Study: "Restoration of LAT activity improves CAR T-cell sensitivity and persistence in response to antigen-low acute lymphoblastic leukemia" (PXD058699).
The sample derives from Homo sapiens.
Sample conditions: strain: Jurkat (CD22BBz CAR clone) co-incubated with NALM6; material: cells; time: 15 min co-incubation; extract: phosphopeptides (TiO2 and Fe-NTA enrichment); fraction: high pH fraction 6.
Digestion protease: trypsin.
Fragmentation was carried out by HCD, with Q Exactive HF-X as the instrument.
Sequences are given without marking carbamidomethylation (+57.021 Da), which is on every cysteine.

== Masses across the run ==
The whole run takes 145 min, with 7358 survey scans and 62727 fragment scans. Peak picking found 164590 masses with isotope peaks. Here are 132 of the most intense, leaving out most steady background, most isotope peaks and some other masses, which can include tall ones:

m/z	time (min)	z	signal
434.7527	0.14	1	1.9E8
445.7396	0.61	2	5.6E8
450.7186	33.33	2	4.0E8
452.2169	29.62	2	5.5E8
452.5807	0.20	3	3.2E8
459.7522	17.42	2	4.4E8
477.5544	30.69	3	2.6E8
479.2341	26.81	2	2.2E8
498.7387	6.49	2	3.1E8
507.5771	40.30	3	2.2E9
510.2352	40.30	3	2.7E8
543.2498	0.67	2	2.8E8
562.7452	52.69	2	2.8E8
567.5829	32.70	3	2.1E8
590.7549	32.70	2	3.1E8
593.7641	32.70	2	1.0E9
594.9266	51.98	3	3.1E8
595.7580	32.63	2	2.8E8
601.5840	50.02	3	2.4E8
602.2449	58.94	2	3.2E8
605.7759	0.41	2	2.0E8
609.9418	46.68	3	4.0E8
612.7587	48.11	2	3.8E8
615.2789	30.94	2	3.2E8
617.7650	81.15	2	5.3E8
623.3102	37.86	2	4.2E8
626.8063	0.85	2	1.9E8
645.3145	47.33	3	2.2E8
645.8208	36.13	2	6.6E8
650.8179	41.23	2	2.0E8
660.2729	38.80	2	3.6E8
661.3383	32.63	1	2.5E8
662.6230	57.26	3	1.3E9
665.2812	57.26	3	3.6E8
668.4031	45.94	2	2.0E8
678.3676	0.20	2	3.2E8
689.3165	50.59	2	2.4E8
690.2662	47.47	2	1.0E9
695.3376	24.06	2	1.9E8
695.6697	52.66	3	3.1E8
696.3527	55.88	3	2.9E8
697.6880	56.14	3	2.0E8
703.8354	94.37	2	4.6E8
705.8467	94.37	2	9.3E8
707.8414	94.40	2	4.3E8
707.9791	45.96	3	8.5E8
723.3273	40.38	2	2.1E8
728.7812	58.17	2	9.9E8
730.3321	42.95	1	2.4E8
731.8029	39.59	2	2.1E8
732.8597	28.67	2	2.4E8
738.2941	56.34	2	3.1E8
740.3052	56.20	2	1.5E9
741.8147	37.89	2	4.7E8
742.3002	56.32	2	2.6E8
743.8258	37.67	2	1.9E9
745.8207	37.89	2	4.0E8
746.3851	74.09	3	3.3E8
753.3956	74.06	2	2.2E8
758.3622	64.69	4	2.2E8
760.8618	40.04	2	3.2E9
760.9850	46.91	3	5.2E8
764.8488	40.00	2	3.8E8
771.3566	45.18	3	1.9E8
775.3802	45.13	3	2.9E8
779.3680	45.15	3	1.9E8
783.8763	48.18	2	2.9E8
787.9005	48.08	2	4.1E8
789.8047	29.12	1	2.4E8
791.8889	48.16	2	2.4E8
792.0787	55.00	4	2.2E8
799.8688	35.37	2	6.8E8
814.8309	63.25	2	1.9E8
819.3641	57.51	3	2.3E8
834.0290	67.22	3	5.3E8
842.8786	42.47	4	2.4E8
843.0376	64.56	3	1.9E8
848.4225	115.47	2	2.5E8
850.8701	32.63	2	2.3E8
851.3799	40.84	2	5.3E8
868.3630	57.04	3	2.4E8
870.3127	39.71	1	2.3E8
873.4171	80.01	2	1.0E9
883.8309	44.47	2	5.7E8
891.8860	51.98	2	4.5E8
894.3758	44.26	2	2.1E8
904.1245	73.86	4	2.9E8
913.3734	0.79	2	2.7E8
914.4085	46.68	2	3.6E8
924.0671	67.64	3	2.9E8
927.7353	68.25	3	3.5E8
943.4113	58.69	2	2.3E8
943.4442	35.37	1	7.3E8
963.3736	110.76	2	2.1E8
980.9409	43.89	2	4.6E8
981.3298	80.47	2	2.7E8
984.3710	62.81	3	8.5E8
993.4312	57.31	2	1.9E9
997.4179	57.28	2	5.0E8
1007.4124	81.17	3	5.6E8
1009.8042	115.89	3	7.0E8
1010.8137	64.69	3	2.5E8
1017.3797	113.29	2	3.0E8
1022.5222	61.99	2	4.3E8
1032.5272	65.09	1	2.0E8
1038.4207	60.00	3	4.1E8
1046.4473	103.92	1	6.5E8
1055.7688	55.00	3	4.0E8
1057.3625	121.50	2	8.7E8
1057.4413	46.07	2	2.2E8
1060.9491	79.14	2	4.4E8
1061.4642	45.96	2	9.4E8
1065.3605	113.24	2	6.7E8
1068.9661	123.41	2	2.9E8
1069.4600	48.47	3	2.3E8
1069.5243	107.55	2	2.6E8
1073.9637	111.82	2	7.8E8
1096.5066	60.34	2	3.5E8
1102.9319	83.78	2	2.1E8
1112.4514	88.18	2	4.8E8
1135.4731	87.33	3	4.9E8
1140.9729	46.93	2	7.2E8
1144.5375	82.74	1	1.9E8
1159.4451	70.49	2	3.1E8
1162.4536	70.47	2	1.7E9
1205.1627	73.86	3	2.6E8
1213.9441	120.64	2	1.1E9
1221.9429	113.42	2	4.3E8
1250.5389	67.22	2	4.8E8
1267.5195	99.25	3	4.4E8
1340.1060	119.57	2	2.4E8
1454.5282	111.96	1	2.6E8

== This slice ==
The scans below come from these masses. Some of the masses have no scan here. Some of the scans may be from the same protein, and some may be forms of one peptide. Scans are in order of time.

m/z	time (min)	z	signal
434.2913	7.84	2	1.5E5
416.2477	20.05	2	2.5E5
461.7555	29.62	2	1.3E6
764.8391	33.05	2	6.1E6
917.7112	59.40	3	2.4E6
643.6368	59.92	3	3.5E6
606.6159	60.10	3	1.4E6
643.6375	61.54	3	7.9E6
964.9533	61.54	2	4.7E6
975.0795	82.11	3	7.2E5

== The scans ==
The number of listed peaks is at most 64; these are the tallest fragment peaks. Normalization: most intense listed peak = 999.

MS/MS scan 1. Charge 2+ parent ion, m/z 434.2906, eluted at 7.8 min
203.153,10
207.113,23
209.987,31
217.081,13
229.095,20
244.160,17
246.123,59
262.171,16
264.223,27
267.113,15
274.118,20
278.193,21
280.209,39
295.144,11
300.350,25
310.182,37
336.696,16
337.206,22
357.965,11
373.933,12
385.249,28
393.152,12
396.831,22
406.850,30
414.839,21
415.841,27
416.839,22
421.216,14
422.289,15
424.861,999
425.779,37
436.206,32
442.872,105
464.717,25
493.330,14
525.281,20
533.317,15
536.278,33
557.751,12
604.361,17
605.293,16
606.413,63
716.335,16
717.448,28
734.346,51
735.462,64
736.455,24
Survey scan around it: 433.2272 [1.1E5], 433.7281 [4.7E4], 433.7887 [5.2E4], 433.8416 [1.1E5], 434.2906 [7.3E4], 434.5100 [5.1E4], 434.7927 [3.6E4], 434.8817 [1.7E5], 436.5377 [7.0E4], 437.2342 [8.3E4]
Interpreted peaks: y_2 (264.22) | y_4 (422.29) | y_5 (493.33) | y_6 (606.41) | y_7 (735.46) | b_2 (262.17) | b_6 (604.36) | b_7 (717.45) | b_2-H2O (244.16) | precursor-NH3^2 (425.78)
Putative peptide: K(+4.03)ELASALK(+4.03) (high, 90%)
Source protein: Annexin A2 (ANXA2, P07355) (or a close relative)

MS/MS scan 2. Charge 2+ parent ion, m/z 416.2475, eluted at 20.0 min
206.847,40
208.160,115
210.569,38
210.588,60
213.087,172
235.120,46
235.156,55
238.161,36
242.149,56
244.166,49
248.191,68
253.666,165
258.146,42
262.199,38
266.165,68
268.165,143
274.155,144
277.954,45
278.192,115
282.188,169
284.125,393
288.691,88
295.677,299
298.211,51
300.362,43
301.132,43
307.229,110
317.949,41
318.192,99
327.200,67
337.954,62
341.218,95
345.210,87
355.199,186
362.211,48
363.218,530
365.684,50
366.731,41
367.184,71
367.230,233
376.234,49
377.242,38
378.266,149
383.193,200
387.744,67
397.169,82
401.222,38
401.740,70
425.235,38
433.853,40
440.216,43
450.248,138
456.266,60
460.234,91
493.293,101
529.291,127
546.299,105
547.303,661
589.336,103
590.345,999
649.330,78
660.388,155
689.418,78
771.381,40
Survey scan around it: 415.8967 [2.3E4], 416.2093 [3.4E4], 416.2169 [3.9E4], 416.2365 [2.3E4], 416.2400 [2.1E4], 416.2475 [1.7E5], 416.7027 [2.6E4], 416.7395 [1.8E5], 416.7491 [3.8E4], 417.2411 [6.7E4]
Interpreted peaks: y_2 (208.16) | y_3 (307.23) | y_4 (378.27) | y_5 (493.29) | y_6 (590.35) | y_6^2 (295.68) | y_7 (689.42) | y_7^2 (345.21) | b_3 (242.15) | int AVP (268.17) | int PDA (284.13) | int AVPD (383.19) | int PDAVG (440.22)
Putative peptide: AAVPDAVGK(+4.03) (very high, 99%)
Source protein: Sodium/potassium-transporting ATPase subunit alpha-3 (ATP1A3, P13637) (or a close relative)

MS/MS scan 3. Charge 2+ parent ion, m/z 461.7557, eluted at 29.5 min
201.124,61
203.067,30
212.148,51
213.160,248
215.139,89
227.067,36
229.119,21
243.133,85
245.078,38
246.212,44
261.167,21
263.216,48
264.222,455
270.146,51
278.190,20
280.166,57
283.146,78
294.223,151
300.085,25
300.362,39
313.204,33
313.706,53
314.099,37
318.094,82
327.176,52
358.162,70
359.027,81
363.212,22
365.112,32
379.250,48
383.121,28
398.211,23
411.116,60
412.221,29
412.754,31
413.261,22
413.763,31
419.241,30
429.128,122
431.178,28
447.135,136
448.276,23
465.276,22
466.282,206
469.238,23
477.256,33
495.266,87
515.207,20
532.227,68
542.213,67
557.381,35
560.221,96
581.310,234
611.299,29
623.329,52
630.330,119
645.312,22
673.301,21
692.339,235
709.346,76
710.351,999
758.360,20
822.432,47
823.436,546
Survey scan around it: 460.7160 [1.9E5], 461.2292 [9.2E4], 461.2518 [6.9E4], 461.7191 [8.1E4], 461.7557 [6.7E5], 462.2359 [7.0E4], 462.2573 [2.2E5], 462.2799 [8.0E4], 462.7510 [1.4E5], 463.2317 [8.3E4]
Interpreted peaks: y_2 (264.22) | y_3 (379.25) | y_4 (466.28) | y_5 (581.31) | y_6 (710.35) | y_7 (823.44) | y_7^2 (412.22) | b_2 (213.16) | y_2-H2O (246.21) | y_4-H2O (448.28) | y_6-H2O (692.34) | int DL-CO (201.12) | int DS (203.07) | int LE-CO (215.14) | int ED-H2O (227.07) | int DL (229.12) | int LE (243.13) | int ED (245.08) | int DSD-H2O (300.09) | int DSD (318.09) | int LED (358.16) | int DSDL (431.18) | int EDSD (447.14)
Putative peptide: VLEDSDLK(+4.03) (very high, 99%)
Source protein: Endoplasmic reticulum chaperone BiP (HSPA5, P11021)

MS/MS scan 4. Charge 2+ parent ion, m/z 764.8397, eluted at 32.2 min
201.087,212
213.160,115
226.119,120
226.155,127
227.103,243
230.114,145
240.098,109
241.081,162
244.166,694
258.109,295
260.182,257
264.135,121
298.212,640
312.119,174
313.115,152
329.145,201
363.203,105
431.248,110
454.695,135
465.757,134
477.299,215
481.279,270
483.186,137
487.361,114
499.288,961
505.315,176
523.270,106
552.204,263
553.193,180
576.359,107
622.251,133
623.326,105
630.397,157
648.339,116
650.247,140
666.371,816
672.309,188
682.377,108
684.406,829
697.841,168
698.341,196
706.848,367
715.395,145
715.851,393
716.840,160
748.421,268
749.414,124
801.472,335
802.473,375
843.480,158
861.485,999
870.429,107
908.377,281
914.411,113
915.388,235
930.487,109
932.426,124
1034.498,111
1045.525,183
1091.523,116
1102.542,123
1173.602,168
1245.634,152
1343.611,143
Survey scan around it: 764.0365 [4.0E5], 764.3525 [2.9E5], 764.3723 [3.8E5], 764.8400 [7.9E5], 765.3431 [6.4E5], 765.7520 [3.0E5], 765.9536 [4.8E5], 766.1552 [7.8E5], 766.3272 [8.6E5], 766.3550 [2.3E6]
Interpreted peaks: y_2 (244.17) | y_5 (499.29) | y_9 (861.49) | y_9^2 (431.25) | b_2 (258.11) | b_3 (329.15) | y_2-H2O (226.16) | y_5-H2O (481.28) | y_9-H2O (843.48) | y_10-H3PO4^2 (465.76) | y_11-H3PO4 (1045.53) | y_11-H3PO4^2 (523.27) | y_12-H3PO4 (1102.54) | y_13-H3PO4 (1173.60) | b_2-H2O (240.10) | b_2-NH3 (241.08) | b_3-NH3 (312.12) | b_5-H2O (483.19) | a_2 (230.11) | precursor-H3PO4^2 (715.85) | int APG (226.12) | int PPPA (363.20)
Putative peptide: QEAGDS(+79.97)PPPAPGTPK (very high, 99%)
Source protein: Transcription initiation factor TFIID subunit 6 (TAF6, P49848)

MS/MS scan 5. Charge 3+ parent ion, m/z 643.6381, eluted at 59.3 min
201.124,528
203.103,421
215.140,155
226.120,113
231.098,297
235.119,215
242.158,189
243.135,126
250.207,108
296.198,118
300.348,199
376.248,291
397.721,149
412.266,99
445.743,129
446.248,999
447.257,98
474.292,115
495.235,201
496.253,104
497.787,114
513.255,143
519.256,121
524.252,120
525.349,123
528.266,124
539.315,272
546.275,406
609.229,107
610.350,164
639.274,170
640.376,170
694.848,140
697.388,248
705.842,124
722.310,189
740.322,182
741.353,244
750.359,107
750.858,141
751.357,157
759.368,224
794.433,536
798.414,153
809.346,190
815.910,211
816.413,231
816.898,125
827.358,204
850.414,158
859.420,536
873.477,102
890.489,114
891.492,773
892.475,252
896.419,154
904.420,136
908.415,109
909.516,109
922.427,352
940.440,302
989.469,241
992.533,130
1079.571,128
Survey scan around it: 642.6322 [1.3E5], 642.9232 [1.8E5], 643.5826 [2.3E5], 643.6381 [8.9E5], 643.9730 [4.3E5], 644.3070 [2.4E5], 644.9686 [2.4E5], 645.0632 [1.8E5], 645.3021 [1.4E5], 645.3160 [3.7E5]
Interpreted peaks: y_2 (250.21) | y_9 (989.47) | y_9^2 (495.24) | y_17^2 (908.42) | b_2 (201.12) | b_9 (940.44) | b_10^2 (519.26) | y_4-H3PO4 (376.25) | y_5-H3PO4 (539.32) | y_6-H3PO4 (610.35) | y_7-H3PO4 (697.39) | y_8-H3PO4 (794.43) | y_8-H3PO4^2 (397.72) | y_9-H3PO4 (891.49) | y_9-H3PO4^2 (446.25) | y_10-H3PO4 (992.53) | y_11-H3PO4 (1079.57) | y_14-H3PO4^2 (694.85) | y_15-H3PO4^2 (759.37) | y_16-H3PO4^2 (815.91) | y_17-H3PO4^2 (859.42) | b_3-H2O (296.20) | b_9-H2O (922.43) | int LE-CO (215.14) | int LE (243.14) | y_16-H3PO4^2 13C (816.41)
Putative peptide: LSLEGDHSTPPSAYGS(+79.97)VK(+4.03) (low, 50%)
Source protein: Annexin A2 (ANXA2, P07355) (or a close relative), if the peptide is right

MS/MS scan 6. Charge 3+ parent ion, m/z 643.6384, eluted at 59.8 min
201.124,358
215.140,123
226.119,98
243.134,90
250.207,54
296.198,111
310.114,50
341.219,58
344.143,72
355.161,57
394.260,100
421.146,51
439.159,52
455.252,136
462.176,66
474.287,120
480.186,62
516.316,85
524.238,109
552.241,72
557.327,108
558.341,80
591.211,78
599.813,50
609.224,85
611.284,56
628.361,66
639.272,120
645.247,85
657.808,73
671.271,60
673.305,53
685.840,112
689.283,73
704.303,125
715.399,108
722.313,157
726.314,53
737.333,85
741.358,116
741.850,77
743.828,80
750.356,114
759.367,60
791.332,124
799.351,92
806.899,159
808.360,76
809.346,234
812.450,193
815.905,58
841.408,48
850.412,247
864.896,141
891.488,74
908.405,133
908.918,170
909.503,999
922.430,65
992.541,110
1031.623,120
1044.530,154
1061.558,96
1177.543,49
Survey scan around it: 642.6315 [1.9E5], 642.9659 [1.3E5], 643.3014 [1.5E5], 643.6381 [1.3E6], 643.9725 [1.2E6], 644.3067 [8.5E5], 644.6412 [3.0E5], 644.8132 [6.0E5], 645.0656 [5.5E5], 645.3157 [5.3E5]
Interpreted peaks: y_2 (250.21) | y_4 (394.26) | y_5 (557.33) | y_6 (628.36) | y_7 (715.40) | y_8 (812.45) | y_9 (909.50) | y_9^2 (455.25) | y_11 (1177.54) | y_12^2 (657.81) | y_14^2 (743.83) | y_15^2 (808.36) | y_16^2 (864.90) | y_17^2 (908.41) | b_2 (201.12) | y_9-H2O (891.49) | y_10-H3PO4 (992.54) | y_15-H3PO4^2 (759.37) | y_15-H2O^2 (799.35) | y_16-H3PO4^2 (815.91) | b_3-H2O (296.20) | b_9-H3PO4 (922.43) | int LE-CO (215.14) | int LE (243.13) | int GDH (310.11) | int EGDH (439.16)
Putative peptide: LSLEGDHST(+79.97)PPSAYGSVK(+4.03) (moderate, 65%) / LSLEGDHS(+79.97)TPPSAYGSVK(+4.03) (very low, 30%)
The peaks do not settle the modification site.
Source protein: Annexin A2 (ANXA2, P07355) (or a close relative)

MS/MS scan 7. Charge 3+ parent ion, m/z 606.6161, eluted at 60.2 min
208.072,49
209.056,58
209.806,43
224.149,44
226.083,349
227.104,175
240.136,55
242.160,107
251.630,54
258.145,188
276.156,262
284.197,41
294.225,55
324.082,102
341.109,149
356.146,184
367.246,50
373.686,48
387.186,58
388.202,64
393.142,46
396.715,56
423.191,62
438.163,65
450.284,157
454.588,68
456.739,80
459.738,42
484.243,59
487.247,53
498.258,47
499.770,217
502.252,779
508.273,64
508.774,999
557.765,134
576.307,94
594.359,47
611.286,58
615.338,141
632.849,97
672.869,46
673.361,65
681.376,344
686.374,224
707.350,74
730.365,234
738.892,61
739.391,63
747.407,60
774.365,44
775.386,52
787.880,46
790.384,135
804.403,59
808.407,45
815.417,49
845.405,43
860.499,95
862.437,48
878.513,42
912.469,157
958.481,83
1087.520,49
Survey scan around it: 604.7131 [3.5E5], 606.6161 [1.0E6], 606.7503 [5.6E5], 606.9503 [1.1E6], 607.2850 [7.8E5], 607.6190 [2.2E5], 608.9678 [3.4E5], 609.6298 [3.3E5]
Interpreted peaks: y_2 (276.16) | y_4 (502.25) | y_4^2 (251.63) | y_5 (615.34) | y_6 (686.37) | y_7 (815.42) | y_8 (912.47) | y_8^2 (456.74) | y_12^2 (730.37) | y_12^3 (487.25) | y_13^2 (787.88) | y_2-H2O (258.15) | y_3-H2O (387.19) | y_4-H2O (484.24) | y_9-H3PO4^2 (498.26) | y_10-H3PO4^2 (576.31) | y_11-H3PO4^2 (632.85) | y_12-H3PO4^2 (681.38) | y_13-H3PO4^2 (738.89) | b_2-H2O (226.08) | b_3-H2O (341.11) | b_4-H2O (438.16) | b_6-H2O (707.35) | int PE (227.10) | int PEE (356.15) | int PLR (367.25) | y_13-H3PO4^2 13C (739.39)
Putative peptide: ENDPLRT(+79.97)PEALPEEK (very high, 99%)
Source protein: Zinc finger C3H1 domain-containing protein (ZFC3H1, O60293)

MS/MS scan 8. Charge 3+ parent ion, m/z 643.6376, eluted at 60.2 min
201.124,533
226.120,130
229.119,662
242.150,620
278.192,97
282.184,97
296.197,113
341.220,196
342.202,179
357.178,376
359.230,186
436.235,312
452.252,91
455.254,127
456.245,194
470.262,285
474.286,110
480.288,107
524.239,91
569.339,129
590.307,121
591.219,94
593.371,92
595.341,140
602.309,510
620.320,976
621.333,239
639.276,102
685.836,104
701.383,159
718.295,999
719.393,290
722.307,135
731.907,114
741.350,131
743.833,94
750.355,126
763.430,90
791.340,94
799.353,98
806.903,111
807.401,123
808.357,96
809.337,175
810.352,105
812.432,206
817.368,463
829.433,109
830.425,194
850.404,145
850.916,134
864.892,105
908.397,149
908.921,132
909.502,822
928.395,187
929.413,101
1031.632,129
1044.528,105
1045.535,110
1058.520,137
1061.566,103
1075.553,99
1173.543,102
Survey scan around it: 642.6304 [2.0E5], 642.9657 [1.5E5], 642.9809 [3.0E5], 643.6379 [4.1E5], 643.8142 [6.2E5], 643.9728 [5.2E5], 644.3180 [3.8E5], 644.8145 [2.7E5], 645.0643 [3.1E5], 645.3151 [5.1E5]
Interpreted peaks: y_8 (812.43) | y_9 (909.50) | y_9^2 (455.25) | y_14^2 (743.83) | y_15^2 (808.36) | y_16^2 (864.89) | y_17^2 (908.40) | b_2 (201.12) | y_15-H2O^2 (799.35) | b_3-H2O (296.20)
Putative peptide: LSLEGDHST(+79.97)PPSAYGSVK(+4.03) (very low, 35%) / LSLEGDHS(+79.97)TPPSAYGSVK(+4.03) (very low, 20%)
The peaks do not settle the modification site.
Source protein: Annexin A2 (ANXA2, P07355) (or a close relative), if the peptide is right

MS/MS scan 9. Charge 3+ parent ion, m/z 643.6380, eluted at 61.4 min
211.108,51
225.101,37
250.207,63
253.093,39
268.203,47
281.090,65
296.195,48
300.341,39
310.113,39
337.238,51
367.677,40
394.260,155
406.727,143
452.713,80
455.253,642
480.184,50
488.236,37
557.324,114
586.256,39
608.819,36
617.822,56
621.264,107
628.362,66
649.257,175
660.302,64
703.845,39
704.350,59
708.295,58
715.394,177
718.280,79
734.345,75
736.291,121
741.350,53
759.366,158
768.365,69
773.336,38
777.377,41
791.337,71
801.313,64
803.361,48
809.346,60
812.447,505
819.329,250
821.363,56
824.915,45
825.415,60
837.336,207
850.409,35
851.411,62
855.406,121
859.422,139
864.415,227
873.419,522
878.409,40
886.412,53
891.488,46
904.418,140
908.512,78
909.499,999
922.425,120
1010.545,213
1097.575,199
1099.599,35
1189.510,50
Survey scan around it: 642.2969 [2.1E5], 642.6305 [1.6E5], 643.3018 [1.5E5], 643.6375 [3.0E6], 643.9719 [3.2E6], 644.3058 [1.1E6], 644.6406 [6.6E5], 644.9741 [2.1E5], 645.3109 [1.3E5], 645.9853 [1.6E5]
Interpreted peaks: y_2 (250.21) | y_3 (337.24) | y_4 (394.26) | y_5 (557.32) | y_6 (628.36) | y_7 (715.39) | y_8 (812.45) | y_8^2 (406.73) | y_9 (909.50) | y_9^2 (455.25) | y_10 (1010.55) | y_11 (1097.58) | y_12^2 (617.82) | y_14^2 (703.85) | y_15^2 (768.37) | y_16^2 (824.92) | b_2 (281.09) | y_9-H2O (891.49) | y_12-H2O^2 (608.82) | y_15-H2O^2 (759.37) | y_17-H3PO4^2 (859.42) | b_3-H3PO4 (296.20) | b_7-H3PO4 (734.35) | b_7-H3PO4^2 (367.68) | b_9-H3PO4 (922.43) | a_2 (253.09) | int HS (225.10) | int GDH (310.11) | y_14^2 13C (704.35) | y_16^2 13C (825.42)
Putative peptide: LS(+79.97)LEGDHSTPPSAYGSVK(+4.03) (very high, 99%)
Source protein: Annexin A2 (ANXA2, P07355) (or a close relative)

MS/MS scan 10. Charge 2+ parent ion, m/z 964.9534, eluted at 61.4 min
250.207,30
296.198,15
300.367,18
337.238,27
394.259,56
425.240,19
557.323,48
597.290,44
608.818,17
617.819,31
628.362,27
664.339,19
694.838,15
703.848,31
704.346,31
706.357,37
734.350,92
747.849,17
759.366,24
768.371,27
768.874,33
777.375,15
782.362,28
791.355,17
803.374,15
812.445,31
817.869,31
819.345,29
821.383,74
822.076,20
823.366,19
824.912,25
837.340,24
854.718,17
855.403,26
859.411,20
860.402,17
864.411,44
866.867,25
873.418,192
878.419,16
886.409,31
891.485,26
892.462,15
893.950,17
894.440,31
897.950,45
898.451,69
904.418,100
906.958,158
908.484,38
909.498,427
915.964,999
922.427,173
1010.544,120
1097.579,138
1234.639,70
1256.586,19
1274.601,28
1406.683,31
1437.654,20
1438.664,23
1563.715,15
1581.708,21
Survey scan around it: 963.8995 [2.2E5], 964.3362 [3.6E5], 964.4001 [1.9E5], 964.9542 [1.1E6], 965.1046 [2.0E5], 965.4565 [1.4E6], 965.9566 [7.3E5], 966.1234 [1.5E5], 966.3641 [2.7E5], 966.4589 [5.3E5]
Same neutral mass as scan 9, at another charge and at about the same time. Recurring here: that scan's y_8, y_9, y_10, y_11, y_12^2, y_14^2, y_15^2 and y_16^2.
Interpreted peaks: y_2 (250.21) | y_3 (337.24) | y_4 (394.26) | y_5 (557.32) | y_6 (628.36) | y_8 (812.45) | y_9 (909.50) | y_10 (1010.54) | y_11 (1097.58) | y_12 (1234.64) | y_12^2 (617.82) | y_14 (1406.68) | y_14^2 (703.85) | y_15^2 (768.37) | y_16^2 (824.91) | y_9-H2O (891.49) | y_12-H2O^2 (608.82) | y_14-H2O^2 (694.84) | y_15-H2O^2 (759.37) | y_17-H3PO4^2 (859.41) | b_3-H3PO4 (296.20) | b_4-H3PO4 (425.24) | b_6-H3PO4 (597.29) | b_7-H3PO4 (734.35) | b_8-H3PO4 (821.38) | b_9-H3PO4 (922.43) | b_13-H3PO4 (1274.60) | b_14-H3PO4 (1437.65) | b_15-H3PO4^2 (747.85) | b_16-H3PO4 (1581.71) | b_16-H3PO4^2 (791.36) | precursor-H3PO4^2 (915.96) | y_14^2 13C (704.35) | y_15^2 13C (768.87) | b_14-H3PO4 13C (1438.66)
Putative peptide: LS(+79.97)LEGDHSTPPSAYGSVK(+4.03) (very high, 99%)
Source protein: Annexin A2 (ANXA2, P07355) (or a close relative)

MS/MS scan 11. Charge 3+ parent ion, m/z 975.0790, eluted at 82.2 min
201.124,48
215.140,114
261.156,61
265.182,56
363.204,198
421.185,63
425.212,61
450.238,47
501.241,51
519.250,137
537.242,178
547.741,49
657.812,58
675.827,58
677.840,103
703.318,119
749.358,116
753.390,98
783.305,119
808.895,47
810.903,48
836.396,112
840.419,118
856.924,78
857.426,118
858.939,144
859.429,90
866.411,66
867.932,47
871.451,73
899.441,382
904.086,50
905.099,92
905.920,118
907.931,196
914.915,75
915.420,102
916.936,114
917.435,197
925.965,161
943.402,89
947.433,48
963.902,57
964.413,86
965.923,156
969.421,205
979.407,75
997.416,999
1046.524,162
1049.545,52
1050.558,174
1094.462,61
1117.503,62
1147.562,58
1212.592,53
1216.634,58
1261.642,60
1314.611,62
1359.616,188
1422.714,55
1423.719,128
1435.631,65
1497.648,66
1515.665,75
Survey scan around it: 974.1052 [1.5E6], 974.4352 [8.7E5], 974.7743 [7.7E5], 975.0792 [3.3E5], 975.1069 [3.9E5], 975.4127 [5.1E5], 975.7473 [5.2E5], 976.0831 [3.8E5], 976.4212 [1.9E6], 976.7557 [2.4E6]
Interpreted peaks: y_3 (261.16) | y_4 (421.19) | y_8 (749.36) | y_9 (836.40) | y_11 (1046.52) | y_19^2 (963.90) | b_6 (537.24) | b_10 (997.42) | b_11 (1094.46) | b_11^2 (547.74) | b_14 (1359.62) | y_13-H3PO4 (1212.59) | y_19-H3PO4^2 (914.92) | b_8-H3PO4 (703.32) | b_10-H3PO4 (899.44) | b_10-H2O (979.41) | b_14-H3PO4 (1261.64) | b_16-H3PO4 (1515.67) | a_10 (969.42) | int PPPA (363.20) | int PPPAS (450.24) | y_19-H3PO4^2 13C (915.42)
Putative peptide: GGPTSHPS(+79.97)PVPPPASS(+79.97)PS(+79.97)PLSGSALCGGK (moderate, 75%) / GGPTSHPS(+79.97)PVPPPAS(+79.97)SPS(+79.97)PLSGSALCGGK (very low, 10%)
The peaks do not settle the modification site.
Source protein: Transcription initiation factor TFIID subunit 6 (TAF6, P49848)

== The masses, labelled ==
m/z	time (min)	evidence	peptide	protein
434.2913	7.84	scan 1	K(+4.03)ELASALK(+4.03)	ANXA2 (or a close relative)
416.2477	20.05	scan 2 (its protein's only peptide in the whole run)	AAVPDAVGK(+4.03)	ATP1A3 (or a close relative) (rests on one peptide)
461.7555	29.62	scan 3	VLEDSDLK(+4.03)	HSPA5
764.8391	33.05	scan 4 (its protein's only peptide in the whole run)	QEAGDS(+79.97)PPPAPGTPK	TAF6 (rests on one peptide)
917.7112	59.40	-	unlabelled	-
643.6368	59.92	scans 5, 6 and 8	LSLEGDHST(+79.97)PPSAYGSVK(+4.03) (site uncertain)	ANXA2 (or a close relative)
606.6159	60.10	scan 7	ENDPLRT(+79.97)PEALPEEK	ZFC3H1
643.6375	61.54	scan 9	LS(+79.97)LEGDHSTPPSAYGSVK(+4.03)	ANXA2 (or a close relative)
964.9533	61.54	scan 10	LS(+79.97)LEGDHSTPPSAYGSVK(+4.03)	ANXA2 (or a close relative)
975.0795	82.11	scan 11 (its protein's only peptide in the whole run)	GGPTSHPS(+79.97)PVPPPASS(+79.97)PS(+79.97)PLSGSALCGGK (site uncertain)	TAF6 (rests on one peptide)

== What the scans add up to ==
- Scans 1, 6, 9 and 10: 2 peptides of Annexin A2 (ANXA2, P07355). These scans cover residues 11-28 and 81-88 of its 339 residues. Each could also come from a close relative. Scans 5 and 8 may belong here too.
- Scans 4 and 11: 2 peptides of Transcription initiation factor TFIID subunit 6 (TAF6, P49848). These scans cover residues 619-662 of its 677 residues.